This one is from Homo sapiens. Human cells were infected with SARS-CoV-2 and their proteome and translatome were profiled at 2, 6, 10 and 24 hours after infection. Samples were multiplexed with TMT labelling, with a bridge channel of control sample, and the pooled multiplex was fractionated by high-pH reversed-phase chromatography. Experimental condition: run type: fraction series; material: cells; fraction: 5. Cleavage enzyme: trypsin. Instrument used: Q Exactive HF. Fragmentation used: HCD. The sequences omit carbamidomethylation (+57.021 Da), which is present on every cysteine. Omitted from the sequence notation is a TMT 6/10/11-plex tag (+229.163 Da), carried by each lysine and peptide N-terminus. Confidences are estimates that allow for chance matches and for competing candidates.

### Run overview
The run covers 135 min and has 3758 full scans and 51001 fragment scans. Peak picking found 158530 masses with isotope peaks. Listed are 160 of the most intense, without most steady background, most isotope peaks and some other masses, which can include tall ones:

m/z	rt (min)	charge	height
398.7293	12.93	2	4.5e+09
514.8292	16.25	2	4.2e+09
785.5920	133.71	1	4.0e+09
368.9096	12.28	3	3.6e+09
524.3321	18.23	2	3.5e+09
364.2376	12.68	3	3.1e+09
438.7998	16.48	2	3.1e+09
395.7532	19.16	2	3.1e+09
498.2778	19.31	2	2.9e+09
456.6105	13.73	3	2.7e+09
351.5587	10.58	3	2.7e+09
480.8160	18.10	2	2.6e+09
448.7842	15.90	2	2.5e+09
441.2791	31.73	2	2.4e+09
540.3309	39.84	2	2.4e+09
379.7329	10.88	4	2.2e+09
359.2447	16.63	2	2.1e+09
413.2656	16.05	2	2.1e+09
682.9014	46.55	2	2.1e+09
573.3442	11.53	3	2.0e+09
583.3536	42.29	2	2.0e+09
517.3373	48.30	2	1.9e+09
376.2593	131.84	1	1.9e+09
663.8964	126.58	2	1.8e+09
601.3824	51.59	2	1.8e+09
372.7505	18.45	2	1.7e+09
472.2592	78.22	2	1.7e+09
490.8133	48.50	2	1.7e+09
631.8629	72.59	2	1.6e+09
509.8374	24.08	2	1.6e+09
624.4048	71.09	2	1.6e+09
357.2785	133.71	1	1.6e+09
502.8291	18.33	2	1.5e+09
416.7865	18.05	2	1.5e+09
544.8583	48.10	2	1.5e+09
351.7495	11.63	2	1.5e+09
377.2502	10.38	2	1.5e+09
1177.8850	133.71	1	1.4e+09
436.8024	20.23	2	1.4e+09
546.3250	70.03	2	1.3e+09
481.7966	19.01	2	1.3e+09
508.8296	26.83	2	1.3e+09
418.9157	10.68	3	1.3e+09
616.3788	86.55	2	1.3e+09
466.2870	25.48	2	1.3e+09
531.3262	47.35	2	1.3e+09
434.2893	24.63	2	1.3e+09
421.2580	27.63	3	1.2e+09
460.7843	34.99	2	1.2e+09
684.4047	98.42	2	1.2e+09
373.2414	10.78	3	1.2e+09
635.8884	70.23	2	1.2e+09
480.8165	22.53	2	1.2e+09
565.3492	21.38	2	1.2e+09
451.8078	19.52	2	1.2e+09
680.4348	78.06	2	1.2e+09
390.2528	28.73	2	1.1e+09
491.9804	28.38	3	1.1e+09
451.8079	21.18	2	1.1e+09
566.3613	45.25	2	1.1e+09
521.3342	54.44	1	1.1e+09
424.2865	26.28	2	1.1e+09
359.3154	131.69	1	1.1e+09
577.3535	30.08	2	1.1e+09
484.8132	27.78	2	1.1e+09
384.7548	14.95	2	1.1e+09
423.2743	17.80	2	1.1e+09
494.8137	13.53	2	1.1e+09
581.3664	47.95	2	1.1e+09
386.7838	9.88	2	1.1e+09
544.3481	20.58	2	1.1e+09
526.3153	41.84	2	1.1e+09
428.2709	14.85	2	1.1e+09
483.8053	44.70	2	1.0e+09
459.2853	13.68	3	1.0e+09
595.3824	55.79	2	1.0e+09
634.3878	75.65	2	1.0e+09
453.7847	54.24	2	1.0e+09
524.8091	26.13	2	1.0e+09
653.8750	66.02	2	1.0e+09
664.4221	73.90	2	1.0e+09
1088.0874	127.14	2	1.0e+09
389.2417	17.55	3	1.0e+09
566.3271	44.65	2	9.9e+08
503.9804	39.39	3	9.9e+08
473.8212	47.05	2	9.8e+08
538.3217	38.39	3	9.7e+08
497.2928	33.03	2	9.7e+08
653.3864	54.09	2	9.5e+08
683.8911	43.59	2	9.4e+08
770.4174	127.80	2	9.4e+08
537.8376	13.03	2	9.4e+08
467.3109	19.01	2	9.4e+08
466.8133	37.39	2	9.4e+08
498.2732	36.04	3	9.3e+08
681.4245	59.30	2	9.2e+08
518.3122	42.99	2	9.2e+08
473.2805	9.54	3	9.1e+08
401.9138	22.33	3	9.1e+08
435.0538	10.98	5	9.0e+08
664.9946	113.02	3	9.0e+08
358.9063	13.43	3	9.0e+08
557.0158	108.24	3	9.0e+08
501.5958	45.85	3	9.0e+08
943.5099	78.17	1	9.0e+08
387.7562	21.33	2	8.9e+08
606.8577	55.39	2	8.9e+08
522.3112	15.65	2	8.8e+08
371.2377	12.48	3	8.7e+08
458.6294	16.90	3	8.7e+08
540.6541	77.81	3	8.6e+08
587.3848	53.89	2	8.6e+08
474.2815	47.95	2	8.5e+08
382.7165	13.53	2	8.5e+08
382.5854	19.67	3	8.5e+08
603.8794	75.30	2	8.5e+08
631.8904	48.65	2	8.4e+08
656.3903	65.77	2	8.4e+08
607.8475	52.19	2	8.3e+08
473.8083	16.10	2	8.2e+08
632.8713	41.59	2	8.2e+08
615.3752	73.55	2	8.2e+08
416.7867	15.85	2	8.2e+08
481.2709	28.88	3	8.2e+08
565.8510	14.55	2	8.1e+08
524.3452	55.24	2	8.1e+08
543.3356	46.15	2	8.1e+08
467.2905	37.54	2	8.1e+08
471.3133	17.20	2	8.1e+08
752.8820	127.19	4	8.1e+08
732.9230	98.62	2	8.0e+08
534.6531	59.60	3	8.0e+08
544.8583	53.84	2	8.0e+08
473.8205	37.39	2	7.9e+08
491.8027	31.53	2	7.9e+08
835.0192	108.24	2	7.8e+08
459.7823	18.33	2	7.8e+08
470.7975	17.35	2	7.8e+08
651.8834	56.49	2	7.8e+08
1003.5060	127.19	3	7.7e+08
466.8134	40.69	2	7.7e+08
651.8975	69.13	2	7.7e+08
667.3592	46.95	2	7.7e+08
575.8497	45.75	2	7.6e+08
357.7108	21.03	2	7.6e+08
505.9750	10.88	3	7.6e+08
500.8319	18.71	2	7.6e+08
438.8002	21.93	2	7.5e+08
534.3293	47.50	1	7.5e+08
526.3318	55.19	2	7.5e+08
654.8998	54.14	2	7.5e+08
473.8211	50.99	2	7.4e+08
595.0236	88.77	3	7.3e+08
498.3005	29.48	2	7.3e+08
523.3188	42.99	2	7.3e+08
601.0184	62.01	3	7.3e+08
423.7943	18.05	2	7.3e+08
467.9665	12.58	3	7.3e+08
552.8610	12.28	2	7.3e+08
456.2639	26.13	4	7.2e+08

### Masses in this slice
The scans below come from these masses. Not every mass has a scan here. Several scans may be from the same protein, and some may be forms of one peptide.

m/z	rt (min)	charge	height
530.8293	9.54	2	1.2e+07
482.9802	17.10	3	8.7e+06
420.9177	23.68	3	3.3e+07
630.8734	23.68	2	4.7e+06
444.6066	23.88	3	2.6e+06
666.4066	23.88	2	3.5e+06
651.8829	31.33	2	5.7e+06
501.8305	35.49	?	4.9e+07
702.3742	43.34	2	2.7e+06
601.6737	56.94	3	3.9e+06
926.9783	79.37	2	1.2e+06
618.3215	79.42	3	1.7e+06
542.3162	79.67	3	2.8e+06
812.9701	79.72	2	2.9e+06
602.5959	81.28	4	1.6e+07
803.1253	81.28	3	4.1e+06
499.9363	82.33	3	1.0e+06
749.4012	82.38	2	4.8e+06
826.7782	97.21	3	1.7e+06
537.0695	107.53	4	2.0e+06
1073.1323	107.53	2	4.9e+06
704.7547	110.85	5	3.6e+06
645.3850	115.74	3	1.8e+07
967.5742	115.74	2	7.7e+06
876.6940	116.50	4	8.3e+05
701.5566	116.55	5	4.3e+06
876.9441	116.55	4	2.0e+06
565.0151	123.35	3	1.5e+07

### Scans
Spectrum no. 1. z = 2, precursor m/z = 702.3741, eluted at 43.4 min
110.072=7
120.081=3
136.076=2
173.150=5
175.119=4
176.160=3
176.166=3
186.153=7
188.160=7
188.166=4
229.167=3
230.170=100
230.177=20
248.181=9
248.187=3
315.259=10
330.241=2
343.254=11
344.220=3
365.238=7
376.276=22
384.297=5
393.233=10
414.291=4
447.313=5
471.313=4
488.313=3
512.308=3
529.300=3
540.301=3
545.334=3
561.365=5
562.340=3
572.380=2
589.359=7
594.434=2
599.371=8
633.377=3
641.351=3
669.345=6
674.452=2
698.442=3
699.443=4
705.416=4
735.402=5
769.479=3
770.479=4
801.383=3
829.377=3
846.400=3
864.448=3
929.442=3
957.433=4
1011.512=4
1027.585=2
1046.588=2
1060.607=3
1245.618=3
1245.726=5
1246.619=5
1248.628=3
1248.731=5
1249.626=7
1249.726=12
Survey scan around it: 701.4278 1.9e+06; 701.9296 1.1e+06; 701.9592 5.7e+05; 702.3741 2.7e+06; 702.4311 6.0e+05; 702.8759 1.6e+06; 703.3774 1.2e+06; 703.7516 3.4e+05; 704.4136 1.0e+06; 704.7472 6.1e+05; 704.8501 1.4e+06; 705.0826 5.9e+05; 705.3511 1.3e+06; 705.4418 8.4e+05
Interpreted peaks: 230.170 whole tag | 376.276 y1 | 393.233 b1 | 365.238 a1 | 669.345 b3 | 447.313 y2 | 735.402 y4 | 957.433 b5 | 1011.512 y6 | 540.301 b2 | 829.377 b4 | 512.308 a2 | 801.383 a4 | 864.448 y5 | 120.081 immonium F | 641.351 a3 | 929.442 a5 | 136.076 immonium Y
Rank 1: YFECQAK [99%]
Source protein: Tubulin-folding cofactor B (TBCB, Q99426)

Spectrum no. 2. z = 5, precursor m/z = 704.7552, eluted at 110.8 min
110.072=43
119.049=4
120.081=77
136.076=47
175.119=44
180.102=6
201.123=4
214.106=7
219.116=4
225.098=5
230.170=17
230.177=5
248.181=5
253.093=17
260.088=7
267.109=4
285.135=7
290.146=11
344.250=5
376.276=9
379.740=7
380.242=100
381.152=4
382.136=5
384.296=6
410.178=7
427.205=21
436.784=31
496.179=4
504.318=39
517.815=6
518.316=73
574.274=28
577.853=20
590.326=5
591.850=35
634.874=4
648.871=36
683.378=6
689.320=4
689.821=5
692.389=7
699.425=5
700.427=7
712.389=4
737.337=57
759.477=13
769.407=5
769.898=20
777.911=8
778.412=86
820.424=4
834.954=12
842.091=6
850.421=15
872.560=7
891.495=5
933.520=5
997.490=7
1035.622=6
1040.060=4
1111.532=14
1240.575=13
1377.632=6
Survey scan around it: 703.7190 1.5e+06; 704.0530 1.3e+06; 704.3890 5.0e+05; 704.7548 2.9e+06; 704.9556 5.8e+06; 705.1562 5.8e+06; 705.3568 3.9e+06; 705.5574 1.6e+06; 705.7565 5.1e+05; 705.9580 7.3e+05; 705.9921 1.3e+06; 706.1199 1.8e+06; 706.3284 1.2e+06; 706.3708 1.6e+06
Interpreted peaks: 380.242 b3^2 | 778.412 b10^2 | 120.081 immonium F | 518.316 b5^2 | 737.337 y5 | 136.076 immonium Y | 175.119 y1 | 110.072 immonium H | 648.871 b7^2 | 591.850 b6^2 | 436.784 b4^2 | 574.274 y4 | 427.205 y3 | 769.898 b10-17^2 | 230.170 whole tag | 253.093 internal DH | 850.421 y6 | 1111.532 y8 | 1240.575 y9 | 759.477 b3 | 834.954 b11^2 | 290.146 y2 | 692.389 b8^2 | 285.135 internal FH | 997.490 y7 | 410.178 y3-17 | 260.088 internal SGD | 872.560 b4 | 214.106 y3^2 | 1377.632 y10 | 683.378 b8-18^2 | 1035.622 b5 | 891.495 b12^2 | 689.821 y10^2 M+1 | 769.407 b10-18^2 | 382.136 internal DHE | 225.098 internal DH-28 | 267.109 internal HE | 381.152 internal HEN | 689.320 y10^2 | 496.179 internal DHEN | 712.389 b9-17^2
Rank 1: KGDLYFNSGDLLM(ox)VDHENFIYFHDR [99%]
Source protein: Long-chain fatty acid transport protein 2 (SLC27A2, O14975)

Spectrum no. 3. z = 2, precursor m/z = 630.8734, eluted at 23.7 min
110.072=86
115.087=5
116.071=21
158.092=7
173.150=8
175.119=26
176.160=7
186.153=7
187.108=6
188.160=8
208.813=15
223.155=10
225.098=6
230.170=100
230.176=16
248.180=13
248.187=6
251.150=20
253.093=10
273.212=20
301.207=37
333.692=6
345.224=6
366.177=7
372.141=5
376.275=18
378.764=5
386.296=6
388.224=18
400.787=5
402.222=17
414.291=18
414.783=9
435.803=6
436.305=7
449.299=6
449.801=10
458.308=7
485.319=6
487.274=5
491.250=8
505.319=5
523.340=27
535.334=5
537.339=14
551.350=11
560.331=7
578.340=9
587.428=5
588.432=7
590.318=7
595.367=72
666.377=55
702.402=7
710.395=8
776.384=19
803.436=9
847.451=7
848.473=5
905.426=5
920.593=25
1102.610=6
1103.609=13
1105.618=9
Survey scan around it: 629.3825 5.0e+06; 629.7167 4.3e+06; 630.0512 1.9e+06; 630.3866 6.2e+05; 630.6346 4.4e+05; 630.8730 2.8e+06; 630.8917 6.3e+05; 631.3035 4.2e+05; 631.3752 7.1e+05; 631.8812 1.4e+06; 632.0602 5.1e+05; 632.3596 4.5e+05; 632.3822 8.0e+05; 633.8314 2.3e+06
Interpreted peaks: 230.170 whole tag | 110.072 immonium H | 595.367 y5 | 666.377 b4 | 301.207 b1 | 175.119 y1 | 273.212 a1 | 251.150 internal LH | 414.291 b2 | 402.222 b5^2 | 551.350 b3 | 223.155 internal LH-28 | 253.093 internal HD | 803.436 b5 | 578.340 y5-17 | 710.395 y6 | 847.451 y7 | 458.308 y4 | 366.177 internal LHD | 158.092 y1-17 | 386.296 a2 | 345.224 y3 | 225.098 internal HD-28 | 333.692 b4^2 | 487.274 b7^2
Rank 1: ALHDHLGLR [99%]
Source protein: Long-chain fatty acid transport protein 2 (SLC27A2, O14975)

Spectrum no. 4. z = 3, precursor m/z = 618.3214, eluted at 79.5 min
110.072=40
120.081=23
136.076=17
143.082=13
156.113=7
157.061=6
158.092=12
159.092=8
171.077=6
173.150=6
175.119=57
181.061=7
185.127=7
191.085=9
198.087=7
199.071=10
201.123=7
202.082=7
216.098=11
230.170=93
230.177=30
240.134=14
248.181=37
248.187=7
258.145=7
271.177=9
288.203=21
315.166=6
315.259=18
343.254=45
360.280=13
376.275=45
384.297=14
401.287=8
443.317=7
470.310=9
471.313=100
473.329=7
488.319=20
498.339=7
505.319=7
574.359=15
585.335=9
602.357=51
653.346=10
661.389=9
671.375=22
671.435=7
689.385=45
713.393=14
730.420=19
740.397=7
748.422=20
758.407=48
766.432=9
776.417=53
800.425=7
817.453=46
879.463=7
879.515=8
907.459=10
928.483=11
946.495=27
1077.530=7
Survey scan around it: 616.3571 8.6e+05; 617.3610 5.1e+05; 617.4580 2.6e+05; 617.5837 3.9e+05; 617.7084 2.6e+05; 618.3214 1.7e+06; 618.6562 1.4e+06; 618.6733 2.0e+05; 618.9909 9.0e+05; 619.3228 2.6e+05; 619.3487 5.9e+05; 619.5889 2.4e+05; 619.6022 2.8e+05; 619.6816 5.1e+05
Interpreted peaks: 471.313 b2 | 230.170 whole tag | 175.119 y1 | 776.417 b5 | 602.357 b3 | 758.407 b5-18 | 817.453 y7 | 689.385 b4 | 343.254 b1 | 946.495 y8 | 671.375 b4-18 | 288.203 y2 | 748.422 a5 | 488.319 y4 | 730.420 y6 | 315.259 a1 | 574.359 a3 | 713.393 y6-17 | 158.092 y1-17 | 216.098 internal SQ | 928.483 y8-18 | 907.459 b6 | 661.389 a4 | 271.177 y2-17 | 470.310 y4-18 | 401.287 y3 | 202.082 internal NS | 800.425 y7-17 | 443.317 a2 | 879.463 a6 | 201.123 internal SL | 1077.530 y9 | 198.087 internal SQ-18 | 315.166 internal NSL
Rank 1: IQMSSMESQNSLLR [99%]
Source protein: TATA element modulatory factor (TMF1, P82094)

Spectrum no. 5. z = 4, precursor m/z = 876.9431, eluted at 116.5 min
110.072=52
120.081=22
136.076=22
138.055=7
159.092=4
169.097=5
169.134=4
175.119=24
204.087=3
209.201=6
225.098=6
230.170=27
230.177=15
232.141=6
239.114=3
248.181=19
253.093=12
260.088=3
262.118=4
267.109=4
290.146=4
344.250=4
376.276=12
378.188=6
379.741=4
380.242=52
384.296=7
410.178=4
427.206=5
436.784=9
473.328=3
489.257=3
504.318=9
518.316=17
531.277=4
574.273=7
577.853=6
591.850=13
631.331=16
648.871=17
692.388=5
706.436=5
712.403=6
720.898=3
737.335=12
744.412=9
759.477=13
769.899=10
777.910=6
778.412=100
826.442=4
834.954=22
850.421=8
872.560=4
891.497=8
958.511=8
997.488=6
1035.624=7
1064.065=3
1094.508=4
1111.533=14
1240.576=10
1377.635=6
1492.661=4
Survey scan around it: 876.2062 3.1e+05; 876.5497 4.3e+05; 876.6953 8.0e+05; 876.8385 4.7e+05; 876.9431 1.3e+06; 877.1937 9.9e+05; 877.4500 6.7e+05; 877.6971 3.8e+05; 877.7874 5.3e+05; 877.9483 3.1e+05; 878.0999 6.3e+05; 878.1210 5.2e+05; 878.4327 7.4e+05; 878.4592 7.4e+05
Interpreted peaks: 778.412 b10^2 | 380.242 b3^2 | 110.072 immonium H | 230.170 whole tag | 175.119 y1 | 120.081 immonium F | 834.954 b11^2 | 136.076 immonium Y | 518.316 b5^2 | 648.871 b7^2 | 1111.533 y8 | 591.850 b6^2 | 759.477 b3 | 253.093 internal DH | 737.335 y5 | 1240.576 y9 | 769.899 b10-17^2 | 436.784 b4^2 | 891.497 b12^2 | 850.421 y6 | 574.273 y4 | 1035.624 b5 | 1377.635 y10 | 225.098 internal DH-28 | 997.488 y7 | 427.206 y3 | 692.388 b8^2 | 872.560 b4 | 1094.508 y8-17 | 1492.661 y11 | 826.442 b11-17^2 | 267.109 internal HE | 410.178 y3-17 | 290.146 y2 | 262.118 internal FN | 1064.065 b15^2 | 239.114 internal HE-28 | 720.898 b9^2 | 260.088 internal SGD
Rank 1: KGDLYFNSGDLLMVDHENFIYFHDR with an M+1 precursor [99%]
Source protein: Long-chain fatty acid transport protein 2 (SLC27A2, O14975)

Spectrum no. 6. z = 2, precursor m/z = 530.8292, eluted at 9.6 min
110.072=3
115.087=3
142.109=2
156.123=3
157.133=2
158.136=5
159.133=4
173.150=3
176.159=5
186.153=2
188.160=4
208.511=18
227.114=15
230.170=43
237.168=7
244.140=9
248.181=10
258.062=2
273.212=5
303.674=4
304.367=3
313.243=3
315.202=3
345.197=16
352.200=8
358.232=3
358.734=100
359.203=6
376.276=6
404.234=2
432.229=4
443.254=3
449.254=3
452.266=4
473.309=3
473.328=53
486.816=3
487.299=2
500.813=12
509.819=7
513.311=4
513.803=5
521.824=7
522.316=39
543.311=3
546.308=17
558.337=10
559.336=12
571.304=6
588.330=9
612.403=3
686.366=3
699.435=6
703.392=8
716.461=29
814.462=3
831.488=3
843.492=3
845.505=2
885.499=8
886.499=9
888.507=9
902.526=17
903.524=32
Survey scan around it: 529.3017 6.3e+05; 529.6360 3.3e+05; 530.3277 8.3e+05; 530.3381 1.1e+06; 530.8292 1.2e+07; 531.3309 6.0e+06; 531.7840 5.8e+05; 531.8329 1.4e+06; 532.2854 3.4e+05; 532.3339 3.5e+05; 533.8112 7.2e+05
Interpreted peaks: nothing assigned
Rank 1: no peptide assigned

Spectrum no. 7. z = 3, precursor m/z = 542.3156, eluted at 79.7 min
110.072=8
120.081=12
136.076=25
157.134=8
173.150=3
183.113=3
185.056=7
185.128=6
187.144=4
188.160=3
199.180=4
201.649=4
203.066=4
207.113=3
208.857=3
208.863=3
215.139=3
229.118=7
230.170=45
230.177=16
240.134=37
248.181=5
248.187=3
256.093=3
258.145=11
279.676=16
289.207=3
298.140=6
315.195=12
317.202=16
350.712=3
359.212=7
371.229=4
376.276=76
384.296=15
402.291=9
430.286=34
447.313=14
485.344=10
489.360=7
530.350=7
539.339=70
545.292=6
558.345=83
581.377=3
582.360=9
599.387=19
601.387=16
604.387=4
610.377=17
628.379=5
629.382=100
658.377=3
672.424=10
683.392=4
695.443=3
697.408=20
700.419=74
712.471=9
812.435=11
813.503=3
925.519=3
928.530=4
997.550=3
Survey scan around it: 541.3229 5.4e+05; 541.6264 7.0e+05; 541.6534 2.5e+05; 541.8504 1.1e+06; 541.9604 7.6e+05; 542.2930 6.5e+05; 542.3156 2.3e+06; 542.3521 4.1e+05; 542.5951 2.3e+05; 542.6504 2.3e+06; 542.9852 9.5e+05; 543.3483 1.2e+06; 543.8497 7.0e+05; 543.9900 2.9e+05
Interpreted peaks: 629.382 b4 | 558.345 b3 | 376.276 y1 | 700.419 b5 | 539.339 y2 | 230.170 whole tag | 430.286 b2 | 136.076 immonium Y | 697.408 y4 | 610.377 y3 | 317.202 b1 | 601.387 a4 | 812.435 y5 | 672.424 a5 | 402.291 a2 | 157.134 internal AL-28 | 185.056 internal DS-18 | 229.118 internal LD | 530.350 a3 | 185.128 internal AL | 683.392 b5-17 | 203.066 internal DS | 928.530 b7 | 813.503 b6 | 289.207 a1 | 997.550 b8-18 | 925.519 y6
Rank 1: SIQAALDSAYK [99%]
Source protein: TATA element modulatory factor (TMF1, P82094)

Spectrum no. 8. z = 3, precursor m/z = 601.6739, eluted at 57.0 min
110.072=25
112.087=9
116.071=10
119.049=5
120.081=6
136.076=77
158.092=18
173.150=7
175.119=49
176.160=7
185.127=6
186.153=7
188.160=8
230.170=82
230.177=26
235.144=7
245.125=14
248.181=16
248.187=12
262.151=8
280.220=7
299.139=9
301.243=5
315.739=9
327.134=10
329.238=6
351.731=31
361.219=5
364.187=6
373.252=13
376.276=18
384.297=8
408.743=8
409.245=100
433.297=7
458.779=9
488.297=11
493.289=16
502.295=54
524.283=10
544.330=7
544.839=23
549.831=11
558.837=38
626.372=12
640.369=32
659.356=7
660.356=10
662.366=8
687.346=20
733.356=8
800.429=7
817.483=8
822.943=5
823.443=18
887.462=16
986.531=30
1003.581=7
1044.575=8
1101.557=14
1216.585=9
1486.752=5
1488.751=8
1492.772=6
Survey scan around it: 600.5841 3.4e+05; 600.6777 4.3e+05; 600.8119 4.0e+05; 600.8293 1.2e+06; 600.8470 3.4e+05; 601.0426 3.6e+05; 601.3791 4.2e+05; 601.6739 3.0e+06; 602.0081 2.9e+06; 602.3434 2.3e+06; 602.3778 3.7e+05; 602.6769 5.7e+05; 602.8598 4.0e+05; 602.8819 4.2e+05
Interpreted peaks: 409.245 b3^2 | 230.170 whole tag | 136.076 immonium Y | 502.295 b5^2 | 175.119 y1 | 558.837 b6^2 | 640.369 b7^2 | 351.731 b2^2 | 986.531 y8 | 687.346 y5 | 158.092 y1-17 | 493.289 b5-18^2 | 887.462 y7 | 245.125 y2-17 | 1101.557 y9 | 549.831 b6-18^2 | 524.283 y4 | 327.134 internal YY | 458.779 b4^2 | 299.139 internal YY-28 | 1216.585 y10 | 112.087 immonium R-17 | 817.483 b3 | 262.151 y2 | 800.429 y6 | 1003.581 b5 | 364.187 internal SIY | 361.219 y3
Rank 1: KDDVSIYYVSR [99%]
Source protein: Long-chain fatty acid transport protein 2 (SLC27A2, O14975)

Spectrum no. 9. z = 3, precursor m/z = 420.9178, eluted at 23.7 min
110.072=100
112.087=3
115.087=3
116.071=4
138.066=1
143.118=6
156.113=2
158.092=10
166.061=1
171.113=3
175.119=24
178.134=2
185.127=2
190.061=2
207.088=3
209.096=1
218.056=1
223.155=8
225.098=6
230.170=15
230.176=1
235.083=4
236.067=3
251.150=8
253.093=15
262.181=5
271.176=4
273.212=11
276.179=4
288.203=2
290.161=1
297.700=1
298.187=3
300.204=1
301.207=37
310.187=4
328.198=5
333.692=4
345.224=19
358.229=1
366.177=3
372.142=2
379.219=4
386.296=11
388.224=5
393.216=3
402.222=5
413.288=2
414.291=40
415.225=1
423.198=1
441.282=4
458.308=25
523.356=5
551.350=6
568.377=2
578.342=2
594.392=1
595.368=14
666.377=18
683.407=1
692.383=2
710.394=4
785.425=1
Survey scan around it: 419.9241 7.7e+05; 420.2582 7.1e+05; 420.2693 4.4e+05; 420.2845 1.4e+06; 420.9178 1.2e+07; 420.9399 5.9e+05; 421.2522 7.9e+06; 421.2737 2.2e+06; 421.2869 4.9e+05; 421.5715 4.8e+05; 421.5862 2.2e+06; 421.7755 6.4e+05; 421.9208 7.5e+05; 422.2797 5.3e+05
Same neutral mass as scan 3, in a different charge state and at about the same time. The peaks in common include scan 3's b4, b4^2, b5^2, y1, y3, y4, y5 and y6.
Interpreted peaks: 110.072 immonium H | 414.291 b2 | 301.207 b1 | 458.308 y4 | 175.119 y1 | 345.224 y3 | 666.377 b4 | 230.170 whole tag | 253.093 internal HD | 595.368 y5 | 273.212 a1 | 386.296 a2 | 158.092 y1-17 | 251.150 internal LH | 223.155 internal LH-28 | 143.118 internal LG-28 | 551.350 b3 | 225.098 internal HD-28 | 402.222 b5^2 | 328.198 y3-17 | 523.356 a3 | 441.282 y4-17 | 333.692 b4^2 | 276.179 b3^2 | 710.394 y6 | 271.176 y2-17 | 171.113 internal LG | 298.187 y5^2 | 366.177 internal LHD | 112.087 immonium R-17 | 393.216 b5-18^2 | 288.203 y2 | 692.383 y6-18 | 578.342 y5-17 | 785.425 b5-18 | 423.198 internal DHLG | 415.225 y7-18^2
Rank 1: ALHDHLGLR [99%]
Source protein: Long-chain fatty acid transport protein 2 (SLC27A2, O14975)

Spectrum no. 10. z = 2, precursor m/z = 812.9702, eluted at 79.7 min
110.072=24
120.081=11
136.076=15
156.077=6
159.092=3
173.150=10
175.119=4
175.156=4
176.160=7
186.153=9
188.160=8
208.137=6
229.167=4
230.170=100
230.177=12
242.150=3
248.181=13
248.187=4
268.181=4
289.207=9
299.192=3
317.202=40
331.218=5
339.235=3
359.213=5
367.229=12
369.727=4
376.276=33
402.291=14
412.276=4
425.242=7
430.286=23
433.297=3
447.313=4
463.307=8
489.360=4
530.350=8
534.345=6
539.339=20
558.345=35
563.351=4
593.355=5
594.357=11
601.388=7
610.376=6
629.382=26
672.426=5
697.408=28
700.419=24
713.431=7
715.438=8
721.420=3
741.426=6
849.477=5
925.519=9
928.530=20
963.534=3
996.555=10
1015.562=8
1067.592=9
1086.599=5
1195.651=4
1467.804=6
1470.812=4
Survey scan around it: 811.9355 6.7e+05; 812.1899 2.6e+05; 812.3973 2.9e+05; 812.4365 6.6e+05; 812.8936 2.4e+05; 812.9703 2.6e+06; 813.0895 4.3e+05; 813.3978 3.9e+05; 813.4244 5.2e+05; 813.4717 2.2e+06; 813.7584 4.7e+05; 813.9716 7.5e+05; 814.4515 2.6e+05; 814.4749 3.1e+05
The same neutral mass as scan 7, in a different charge state and at about the same time. The peaks in common include scan 7's b4, b5, b7, y1, y2, y3, y4 and y6.
Interpreted peaks: 230.170 whole tag | 317.202 b1 | 558.345 b3 | 376.276 y1 | 697.408 y4 | 629.382 b4 | 700.419 b5 | 430.286 b2 | 928.530 b7 | 539.339 y2 | 136.076 immonium Y | 402.291 a2 | 996.555 y7 | 289.207 a1 | 925.519 y6 | 1067.592 y8 | 1015.562 b8 | 530.350 a3 | 601.388 a4 | 610.376 y3 | 1086.599 b9 | 672.426 a5 | 593.355 y3-17 | 1195.651 y9 | 412.276 b2-18 | 242.150 internal IQ
Rank 1: SIQAALDSAYK [99%]
Source protein: TATA element modulatory factor (TMF1, P82094)

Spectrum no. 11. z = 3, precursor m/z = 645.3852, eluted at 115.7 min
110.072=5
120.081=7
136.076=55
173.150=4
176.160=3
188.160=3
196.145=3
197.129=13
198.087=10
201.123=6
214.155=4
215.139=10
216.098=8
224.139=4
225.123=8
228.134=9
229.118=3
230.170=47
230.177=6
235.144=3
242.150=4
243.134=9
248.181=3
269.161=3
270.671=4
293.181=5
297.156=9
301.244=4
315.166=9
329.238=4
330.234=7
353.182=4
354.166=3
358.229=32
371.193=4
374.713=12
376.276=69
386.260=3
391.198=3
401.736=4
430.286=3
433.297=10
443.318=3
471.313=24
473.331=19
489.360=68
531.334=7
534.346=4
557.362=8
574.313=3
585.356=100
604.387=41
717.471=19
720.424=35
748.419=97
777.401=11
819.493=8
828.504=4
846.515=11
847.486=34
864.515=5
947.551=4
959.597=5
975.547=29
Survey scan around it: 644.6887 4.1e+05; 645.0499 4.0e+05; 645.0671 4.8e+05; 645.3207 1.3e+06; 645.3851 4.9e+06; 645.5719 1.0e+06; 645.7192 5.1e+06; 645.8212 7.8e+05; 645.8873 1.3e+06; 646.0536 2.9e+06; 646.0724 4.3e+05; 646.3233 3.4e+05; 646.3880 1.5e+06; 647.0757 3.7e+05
Interpreted peaks: 585.356 b3 | 748.419 b4 | 376.276 y1 | 489.360 y2 | 136.076 immonium Y | 230.170 whole tag | 604.387 y3 | 720.424 a4 | 847.486 b5 | 358.229 b1 | 975.547 b6 | 471.313 b2 | 717.471 y4 | 846.515 y5 | 215.139 internal LE-28 | 243.134 internal LE | 228.134 internal LN | 819.493 a5 | 557.362 a3 | 225.123 internal LE-18 | 330.234 a1 | 201.123 internal ID-28 | 959.597 y6 | 828.504 y5-18 | 214.155 internal QL-28 | 242.150 internal QL | 353.182 internal QLE-18 | 371.193 internal QLE | 947.551 a6 | 391.198 internal LNY | 229.118 internal ID | 443.318 a2
Rank 1: QLNYVQLEIDIK [99%]
Source protein: Twinfilin-1 (TWF1, Q12792)

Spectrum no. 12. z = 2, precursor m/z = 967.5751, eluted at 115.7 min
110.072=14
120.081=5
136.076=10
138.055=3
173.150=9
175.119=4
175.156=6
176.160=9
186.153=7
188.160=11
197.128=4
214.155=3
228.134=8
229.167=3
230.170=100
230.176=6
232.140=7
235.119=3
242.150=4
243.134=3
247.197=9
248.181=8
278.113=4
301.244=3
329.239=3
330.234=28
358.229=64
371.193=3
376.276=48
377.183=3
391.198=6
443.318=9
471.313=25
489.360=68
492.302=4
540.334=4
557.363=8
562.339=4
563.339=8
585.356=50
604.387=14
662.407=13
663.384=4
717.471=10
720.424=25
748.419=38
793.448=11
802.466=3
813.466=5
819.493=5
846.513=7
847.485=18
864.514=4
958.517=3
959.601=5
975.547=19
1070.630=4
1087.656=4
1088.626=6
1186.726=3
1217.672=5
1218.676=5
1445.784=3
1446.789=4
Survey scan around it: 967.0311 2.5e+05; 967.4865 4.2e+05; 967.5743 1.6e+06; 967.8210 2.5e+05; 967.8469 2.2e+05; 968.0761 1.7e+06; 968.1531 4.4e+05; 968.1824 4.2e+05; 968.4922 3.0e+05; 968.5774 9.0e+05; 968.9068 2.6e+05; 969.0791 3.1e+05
The same neutral mass as scan 11, at another charge and at about the same time. Shared peaks include scan 11's b5, b6, y1, y2, y3, y4, y5 and y6.
Interpreted peaks: 230.170 whole tag | 489.360 y2 | 358.229 b1 | 585.356 b3 | 376.276 y1 | 748.419 b4 | 330.234 a1 | 720.424 a4 | 471.313 b2 | 975.547 b6 | 847.485 b5 | 604.387 y3 | 717.471 y4 | 136.076 immonium Y | 443.318 a2 | 228.134 internal LN | 557.363 a3 | 846.513 y5 | 391.198 internal LNY | 1088.626 b7 | 1218.676 b8 M+1 | 1217.672 b8 | 819.493 a5 | 959.601 y6 | 278.113 internal NY | 1446.789 b10 M+1 | 1087.656 y7 | 242.150 internal QL | 243.134 internal LE | 1186.726 y8 | 958.517 b6-17 | 1445.784 b10 | 371.193 internal QLE | 214.155 internal QL-28 | 377.183 internal NYV
Rank 1: QLNYVQLEIDIK [99%]
Source protein: Twinfilin-1 (TWF1, Q12792)

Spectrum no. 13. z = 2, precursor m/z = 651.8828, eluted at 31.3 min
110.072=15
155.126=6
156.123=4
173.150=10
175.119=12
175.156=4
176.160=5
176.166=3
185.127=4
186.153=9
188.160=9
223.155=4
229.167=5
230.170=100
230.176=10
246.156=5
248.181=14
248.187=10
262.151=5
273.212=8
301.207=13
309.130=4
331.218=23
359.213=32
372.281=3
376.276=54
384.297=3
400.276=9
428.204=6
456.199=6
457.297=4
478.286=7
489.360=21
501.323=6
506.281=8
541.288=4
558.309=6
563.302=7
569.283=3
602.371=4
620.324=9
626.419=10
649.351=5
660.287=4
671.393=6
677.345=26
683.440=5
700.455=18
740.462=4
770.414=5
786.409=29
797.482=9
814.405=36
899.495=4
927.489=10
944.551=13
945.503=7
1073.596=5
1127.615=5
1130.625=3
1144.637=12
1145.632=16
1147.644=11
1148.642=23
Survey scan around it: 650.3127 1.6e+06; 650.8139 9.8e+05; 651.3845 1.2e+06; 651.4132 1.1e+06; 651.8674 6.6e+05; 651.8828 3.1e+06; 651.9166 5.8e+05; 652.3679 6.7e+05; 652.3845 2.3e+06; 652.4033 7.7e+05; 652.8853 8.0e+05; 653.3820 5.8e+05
Interpreted peaks: 230.170 whole tag | 376.276 y1 | 814.405 b6 | 359.213 b1 | 786.409 a6 | 677.345 b5 | 331.218 a1 | 489.360 y2 | 110.072 immonium H | 944.551 y7 | 927.489 b7 | 626.419 y3 | 620.324 b4 | 797.482 y6 | 506.281 b2 | 563.302 b3 | 478.286 a2 | 649.351 a5 | 683.440 y4 | 899.495 a7 | 740.462 y5 | 309.130 internal GGGH
Rank 1: EFGGGHIK [99%]
Source protein: Twinfilin-1 (TWF1, Q12792) (or a close relative)

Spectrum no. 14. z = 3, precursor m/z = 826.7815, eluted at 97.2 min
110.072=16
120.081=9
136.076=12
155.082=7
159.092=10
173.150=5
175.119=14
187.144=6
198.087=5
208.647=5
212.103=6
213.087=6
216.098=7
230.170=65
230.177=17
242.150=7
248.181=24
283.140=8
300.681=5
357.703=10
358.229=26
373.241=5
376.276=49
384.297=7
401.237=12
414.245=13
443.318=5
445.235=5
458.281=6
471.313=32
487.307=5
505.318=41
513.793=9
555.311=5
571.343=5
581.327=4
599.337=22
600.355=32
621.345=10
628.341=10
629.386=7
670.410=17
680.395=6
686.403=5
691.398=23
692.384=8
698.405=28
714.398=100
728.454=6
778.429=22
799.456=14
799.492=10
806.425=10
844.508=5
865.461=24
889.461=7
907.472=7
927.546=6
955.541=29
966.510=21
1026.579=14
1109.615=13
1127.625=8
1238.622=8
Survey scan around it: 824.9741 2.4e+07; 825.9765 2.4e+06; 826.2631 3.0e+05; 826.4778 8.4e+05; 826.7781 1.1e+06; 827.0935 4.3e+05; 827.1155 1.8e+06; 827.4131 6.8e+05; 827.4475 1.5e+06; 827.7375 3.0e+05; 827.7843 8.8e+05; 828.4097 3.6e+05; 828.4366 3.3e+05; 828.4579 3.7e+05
Interpreted peaks: 714.398 b4 | 230.170 whole tag | 376.276 y1 | 505.318 y2 | 600.355 b3 | 471.313 b2 | 955.541 b6 | 358.229 b1 | 865.461 y5 | 691.398 y3 | 778.429 y4 | 966.510 y6 | 1026.579 b7 | 1109.615 b8-18 | 159.092 immonium W | 1238.622 y9 | 1127.625 b8 | 216.098 internal SQ | 242.150 internal LQ | 927.546 a6 | 443.318 a2 | 198.087 internal SQ-18 | 686.403 a4 | 487.307 y2-18
Rank 1: QIENLQATLGSQTSSWEK [99%]
Source protein: TATA element modulatory factor (TMF1, P82094)

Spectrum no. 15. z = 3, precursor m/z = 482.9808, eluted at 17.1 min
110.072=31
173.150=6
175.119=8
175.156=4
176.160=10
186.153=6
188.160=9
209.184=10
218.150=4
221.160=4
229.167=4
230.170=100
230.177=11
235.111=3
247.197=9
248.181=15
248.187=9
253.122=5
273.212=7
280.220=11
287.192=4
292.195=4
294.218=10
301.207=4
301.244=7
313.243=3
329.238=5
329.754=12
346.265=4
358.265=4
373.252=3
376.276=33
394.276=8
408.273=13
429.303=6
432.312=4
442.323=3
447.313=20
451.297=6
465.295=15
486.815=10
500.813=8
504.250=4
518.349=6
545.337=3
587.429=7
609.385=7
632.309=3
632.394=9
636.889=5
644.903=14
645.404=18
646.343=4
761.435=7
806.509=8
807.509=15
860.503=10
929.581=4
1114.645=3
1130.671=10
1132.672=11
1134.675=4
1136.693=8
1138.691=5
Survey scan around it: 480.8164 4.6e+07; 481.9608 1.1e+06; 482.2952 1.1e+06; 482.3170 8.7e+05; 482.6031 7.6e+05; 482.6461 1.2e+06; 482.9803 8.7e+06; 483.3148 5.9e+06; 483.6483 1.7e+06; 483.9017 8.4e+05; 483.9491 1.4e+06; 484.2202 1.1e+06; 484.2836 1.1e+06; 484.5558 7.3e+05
Interpreted peaks: 230.170 whole tag | 376.276 y1 | 447.313 y2 | 465.295 b4^2 | 408.273 b3^2 | 294.218 b1^2 | 860.503 y6 | 632.394 y4 | 500.813 b5^2 | 761.435 y5 | 587.429 b1 | 518.349 y3 | 429.303 y2-18 | 358.265 y1-18 | 929.581 b4
Rank 1: KVENAAK [99%]
Source protein: Spliceosome-associated protein CWC27 homolog (CWC27, Q6UX04)

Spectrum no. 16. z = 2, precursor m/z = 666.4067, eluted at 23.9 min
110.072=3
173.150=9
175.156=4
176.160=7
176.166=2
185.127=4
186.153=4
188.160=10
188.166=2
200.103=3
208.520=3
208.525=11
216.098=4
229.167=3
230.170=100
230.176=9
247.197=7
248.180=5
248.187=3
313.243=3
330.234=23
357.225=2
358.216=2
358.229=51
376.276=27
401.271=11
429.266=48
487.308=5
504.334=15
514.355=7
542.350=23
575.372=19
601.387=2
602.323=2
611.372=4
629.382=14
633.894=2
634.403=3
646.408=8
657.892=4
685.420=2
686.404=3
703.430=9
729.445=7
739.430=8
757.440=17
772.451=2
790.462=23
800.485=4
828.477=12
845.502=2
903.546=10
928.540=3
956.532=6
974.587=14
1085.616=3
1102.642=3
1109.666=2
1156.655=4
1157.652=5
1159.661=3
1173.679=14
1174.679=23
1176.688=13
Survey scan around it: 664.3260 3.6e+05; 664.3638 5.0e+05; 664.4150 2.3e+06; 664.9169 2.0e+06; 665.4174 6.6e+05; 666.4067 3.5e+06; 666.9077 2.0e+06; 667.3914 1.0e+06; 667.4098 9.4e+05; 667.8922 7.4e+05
Interpreted peaks: 230.170 whole tag | 358.229 b1 | 429.266 b2 | 376.276 y1 | 542.350 b3 | 330.234 a1 | 790.462 y5 | 575.372 y3 | 757.440 b5 | 504.334 y2 | 974.587 y7 | 629.382 b4 | 828.477 b6 | 401.271 a2 | 903.546 y6 | 703.430 y4 | 739.430 b5-18 | 729.445 a5 | 514.355 a3 | 956.532 b7 | 487.308 y2-17 | 657.892 precursor-17^2 | 216.098 internal SQ | 611.372 b4-18 | 800.485 a6 | 185.127 internal AL | 686.404 y4-17 | 200.103 internal QA | 928.540 a7 | 601.387 a4 | 772.451 y5-18 | 685.420 y4-18
Rank 1: QALSQAQK [99%]
Source protein: TATA element modulatory factor (TMF1, P82094)

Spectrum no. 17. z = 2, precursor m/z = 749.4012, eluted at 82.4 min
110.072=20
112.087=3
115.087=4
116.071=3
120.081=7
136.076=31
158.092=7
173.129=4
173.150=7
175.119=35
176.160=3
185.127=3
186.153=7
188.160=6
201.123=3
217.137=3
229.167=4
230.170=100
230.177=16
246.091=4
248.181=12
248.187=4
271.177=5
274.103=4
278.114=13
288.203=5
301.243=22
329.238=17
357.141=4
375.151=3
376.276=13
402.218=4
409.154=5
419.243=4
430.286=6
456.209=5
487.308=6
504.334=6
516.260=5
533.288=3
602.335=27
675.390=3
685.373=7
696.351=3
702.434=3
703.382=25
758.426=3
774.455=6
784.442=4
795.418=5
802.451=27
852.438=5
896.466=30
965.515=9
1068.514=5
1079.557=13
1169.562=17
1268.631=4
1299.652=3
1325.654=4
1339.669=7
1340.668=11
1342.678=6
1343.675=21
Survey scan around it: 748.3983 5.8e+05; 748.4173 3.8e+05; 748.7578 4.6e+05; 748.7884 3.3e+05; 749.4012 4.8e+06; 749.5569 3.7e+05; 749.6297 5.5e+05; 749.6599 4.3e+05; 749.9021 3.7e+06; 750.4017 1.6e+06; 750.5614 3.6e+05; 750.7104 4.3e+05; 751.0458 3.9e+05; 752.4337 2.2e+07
Interpreted peaks: 230.170 whole tag | 175.119 y1 | 136.076 immonium Y | 896.466 y7 | 802.451 b6 | 602.335 b4 | 703.382 b5 | 301.243 a1 | 329.238 b1 | 1169.562 y10 | 1079.557 b8 | 278.114 internal YN | 965.515 b7 | 685.373 b5-18 | 158.092 y1-17 | 774.455 a6 | 487.308 b3 | 430.286 b2 | 516.260 y4-17 | 271.177 y2-17 | 1068.514 y9 | 795.418 y6 | 288.203 y2 | 409.154 internal YNM | 274.103 internal TGD | 419.243 y3 | 402.218 y3-17 | 246.091 internal NM | 784.442 b6-18 | 173.129 internal TV-28 | 533.288 y4 | 201.123 internal TV | 375.151 internal TGDT | 112.087 immonium R-17 | 696.351 y5 | 675.390 a5
Rank 1: VTGDTVYNMLR [99%]
Source protein: Spliceosome-associated protein CWC27 homolog (CWC27, Q6UX04)

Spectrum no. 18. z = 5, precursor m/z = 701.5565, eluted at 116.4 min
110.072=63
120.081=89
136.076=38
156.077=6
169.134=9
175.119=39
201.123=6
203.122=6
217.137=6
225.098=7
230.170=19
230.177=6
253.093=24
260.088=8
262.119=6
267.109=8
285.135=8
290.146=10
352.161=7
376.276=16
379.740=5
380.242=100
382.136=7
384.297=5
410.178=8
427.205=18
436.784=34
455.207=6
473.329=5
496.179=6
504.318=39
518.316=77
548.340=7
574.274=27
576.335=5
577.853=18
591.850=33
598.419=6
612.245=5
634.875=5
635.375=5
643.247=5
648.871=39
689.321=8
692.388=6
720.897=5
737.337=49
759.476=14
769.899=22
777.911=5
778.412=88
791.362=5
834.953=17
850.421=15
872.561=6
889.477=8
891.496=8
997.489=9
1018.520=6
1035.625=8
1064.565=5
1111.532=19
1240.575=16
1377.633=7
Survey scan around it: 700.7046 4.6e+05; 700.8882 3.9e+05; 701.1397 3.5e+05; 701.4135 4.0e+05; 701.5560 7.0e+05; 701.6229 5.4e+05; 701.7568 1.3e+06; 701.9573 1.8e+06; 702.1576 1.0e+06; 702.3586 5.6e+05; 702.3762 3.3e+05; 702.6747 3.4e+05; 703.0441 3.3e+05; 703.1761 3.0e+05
Compared with scan 2, this peptide measures about 15.99 Da lighter. Shared peaks include that scan's y4, y5, y6, y7, y8, y9, y10 and y10^2.
Interpreted peaks: 380.242 b3^2 | 120.081 immonium F | 778.412 b10^2 | 518.316 b5^2 | 110.072 immonium H | 737.337 y5 | 175.119 y1 | 648.871 b7^2 | 136.076 immonium Y | 436.784 b4^2 | 591.850 b6^2 | 574.274 y4 | 253.093 internal DH | 769.899 b10-17^2 | 1111.532 y8 | 230.170 whole tag | 427.205 y3 | 834.953 b11^2 | 1240.575 y9 | 850.421 y6 | 759.476 b3 | 290.146 y2 | 997.489 y7 | 1035.625 b5 | 267.109 internal HE | 260.088 internal SGD | 410.178 y3-17 | 891.496 b12^2 | 689.321 y10^2 | 285.135 internal FH | 225.098 internal DH-28 | 382.136 internal DHE | 1377.633 y10 | 352.161 internal VDH | 692.388 b8^2 | 872.561 b4 | 262.119 internal FN | 496.179 internal DHEN | 720.897 b9^2
Rank 1: KGDLYFNSGDLLMVDHENFIYFHDR [99%]
Source protein: Long-chain fatty acid transport protein 2 (SLC27A2, O14975)

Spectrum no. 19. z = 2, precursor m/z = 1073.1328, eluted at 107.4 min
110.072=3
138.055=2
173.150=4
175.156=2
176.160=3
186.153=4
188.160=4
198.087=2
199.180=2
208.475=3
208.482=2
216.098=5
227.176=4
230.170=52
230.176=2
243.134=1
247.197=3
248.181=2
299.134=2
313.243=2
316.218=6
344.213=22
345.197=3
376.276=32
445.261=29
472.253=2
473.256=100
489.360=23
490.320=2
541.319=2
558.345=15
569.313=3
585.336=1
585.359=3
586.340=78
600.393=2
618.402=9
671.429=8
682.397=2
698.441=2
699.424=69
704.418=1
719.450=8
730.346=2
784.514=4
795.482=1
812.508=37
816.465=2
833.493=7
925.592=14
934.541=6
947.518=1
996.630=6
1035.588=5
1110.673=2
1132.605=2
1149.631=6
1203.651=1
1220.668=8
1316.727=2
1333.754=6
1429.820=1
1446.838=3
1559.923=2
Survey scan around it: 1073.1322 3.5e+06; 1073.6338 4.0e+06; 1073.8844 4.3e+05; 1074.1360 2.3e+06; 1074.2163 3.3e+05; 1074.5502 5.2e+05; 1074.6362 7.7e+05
Interpreted peaks: 473.256 b2 | 586.340 b3 | 699.424 b4 | 230.170 whole tag | 812.508 b5 | 376.276 y1 | 445.261 a2 | 489.360 y2 | 344.213 b1 | 558.345 a3 | 925.592 b6 | 618.402 y3 | 719.450 y4 | 1220.668 y9 | 671.429 a4 | 833.493 y5 | 934.541 y6 | 1149.631 y8 | 996.630 b7 | 316.218 a1 | 1333.754 y10 | 1035.588 y7 | 216.098 internal NT | 227.176 internal II | 784.514 a5 | 1446.838 y11 | 569.313 b3-17 | 1559.923 y12 | 816.465 y5-17 | 1110.673 b8 | 682.397 b4-17 | 600.393 y3-18 | 199.180 internal II-28 | 198.087 internal NT-18 | 1316.727 y10-17 | 1132.605 y8-17 | 243.134 internal EI | 1203.651 y9-17 | 1429.820 y11-17 | 795.482 b5-17
Rank 1: NEIIILANTTNTELK [99%]
Source protein: Twinfilin-1 (TWF1, Q12792)

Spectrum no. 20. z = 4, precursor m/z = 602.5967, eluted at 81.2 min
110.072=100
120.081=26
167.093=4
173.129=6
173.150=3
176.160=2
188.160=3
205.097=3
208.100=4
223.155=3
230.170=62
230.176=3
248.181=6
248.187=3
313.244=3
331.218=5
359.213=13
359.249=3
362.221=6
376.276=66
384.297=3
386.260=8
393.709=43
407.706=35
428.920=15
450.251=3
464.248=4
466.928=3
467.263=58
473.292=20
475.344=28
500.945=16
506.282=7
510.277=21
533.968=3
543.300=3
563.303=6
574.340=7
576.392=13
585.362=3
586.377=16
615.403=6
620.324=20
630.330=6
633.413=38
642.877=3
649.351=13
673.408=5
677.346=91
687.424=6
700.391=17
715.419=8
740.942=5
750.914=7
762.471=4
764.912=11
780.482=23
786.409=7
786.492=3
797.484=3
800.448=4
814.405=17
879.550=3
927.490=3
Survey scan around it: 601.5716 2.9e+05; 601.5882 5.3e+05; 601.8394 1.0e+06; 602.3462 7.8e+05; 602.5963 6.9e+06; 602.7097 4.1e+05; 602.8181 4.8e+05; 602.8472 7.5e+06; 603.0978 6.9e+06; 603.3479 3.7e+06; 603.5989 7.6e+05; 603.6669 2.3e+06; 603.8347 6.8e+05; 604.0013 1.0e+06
Compared with scan 13, this peptide measures about 1104.61 Da heavier. Recurring here: that scan's b1, b2, b3, b4, b5, b6, b7 and y1.
Interpreted peaks: 110.072 immonium H | 677.346 b5 | 376.276 y1 | 230.170 whole tag | 467.263 b9^3 | 633.413 y4 | 407.706 b6^2 | 475.344 y2 | 120.081 immonium F | 780.482 y5 | 510.277 b10^3 | 620.324 b4 | 473.292 internal KD | 814.405 b6 | 700.391 b9^2 | 586.377 internal IKD | 428.920 b8^3 | 649.351 a5 | 576.392 y3 | 359.213 b1 | 764.912 b10^2 | 715.419 internal IKDE | 786.409 a6 | 506.282 b2 | 563.303 b3 | 615.403 y4-18 | 331.218 a1 | 740.942 y9^2 | 762.471 y5-18 | 464.248 b7^2 | 642.877 b8^2 | 927.490 b7 | 797.484 y10^2 | 359.249 y1-17 | 879.550 y6 | 543.300 b11^3 | 205.097 internal FG
Rank 1: EFGGGHIKDEVFGTVK [99%]
Source protein: Twinfilin-1 (TWF1, Q12792)

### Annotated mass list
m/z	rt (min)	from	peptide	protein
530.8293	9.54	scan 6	unknown	-
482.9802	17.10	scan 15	KVENAAK	CWC27
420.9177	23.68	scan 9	ALHDHLGLR	SLC27A2
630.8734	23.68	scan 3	ALHDHLGLR	SLC27A2
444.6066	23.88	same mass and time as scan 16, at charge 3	QALSQAQK	TMF1
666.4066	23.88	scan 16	QALSQAQK	TMF1
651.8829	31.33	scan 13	EFGGGHIK	TWF1 (or a close relative)
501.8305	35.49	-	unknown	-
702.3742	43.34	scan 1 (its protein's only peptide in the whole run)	YFECQAK	TBCB (rests on one peptide)
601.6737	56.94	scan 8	KDDVSIYYVSR	SLC27A2
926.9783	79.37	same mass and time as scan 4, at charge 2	IQMSSMESQNSLLR	TMF1
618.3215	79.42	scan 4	IQMSSMESQNSLLR	TMF1
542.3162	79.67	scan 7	SIQAALDSAYK	TMF1
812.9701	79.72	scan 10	SIQAALDSAYK	TMF1
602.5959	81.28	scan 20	EFGGGHIKDEVFGTVK	TWF1
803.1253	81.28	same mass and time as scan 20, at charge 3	EFGGGHIKDEVFGTVK	TWF1
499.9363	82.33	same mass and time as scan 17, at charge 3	VTGDTVYNMLR	CWC27
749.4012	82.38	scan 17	VTGDTVYNMLR	CWC27
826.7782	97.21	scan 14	QIENLQATLGSQTSSWEK	TMF1
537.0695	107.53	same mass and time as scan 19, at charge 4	NEIIILANTTNTELK	TWF1
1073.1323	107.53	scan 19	NEIIILANTTNTELK	TWF1
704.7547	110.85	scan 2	KGDLYFNSGDLLM(ox)VDHENFIYFHDR	SLC27A2
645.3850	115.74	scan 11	QLNYVQLEIDIK	TWF1
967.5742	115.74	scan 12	QLNYVQLEIDIK	TWF1
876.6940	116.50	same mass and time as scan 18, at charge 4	KGDLYFNSGDLLMVDHENFIYFHDR	SLC27A2
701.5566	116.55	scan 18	KGDLYFNSGDLLMVDHENFIYFHDR	SLC27A2
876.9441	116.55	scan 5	KGDLYFNSGDLLMVDHENFIYFHDR with an M+1 precursor	SLC27A2
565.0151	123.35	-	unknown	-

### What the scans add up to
- Scans 2, 3, 5, 8, 9 and 18: 3 peptides of Long-chain fatty acid transport protein 2 (SLC27A2, O14975). These scans cover residues 94-102, 174-184 and 456-480 of its 620 residues.
- Scans 4, 7, 10, 14 and 16: 4 peptides of TATA element modulatory factor (TMF1, P82094). These scans cover residues 15-22, 655-665, 774-791 and 826-839 of its 1093 residues.
- Scans 11, 12, 13, 19 and 20: 4 peptides of Twinfilin-1 (TWF1, Q12792). These scans cover residues 111-126 and 197-223 of its 350 residues. 1 of the peptides could also come from a close relative.
- Scans 15 and 17: 2 peptides of Spliceosome-associated protein CWC27 homolog (CWC27, Q6UX04). These scans cover residues 133-143 and 334-340 of its 472 residues.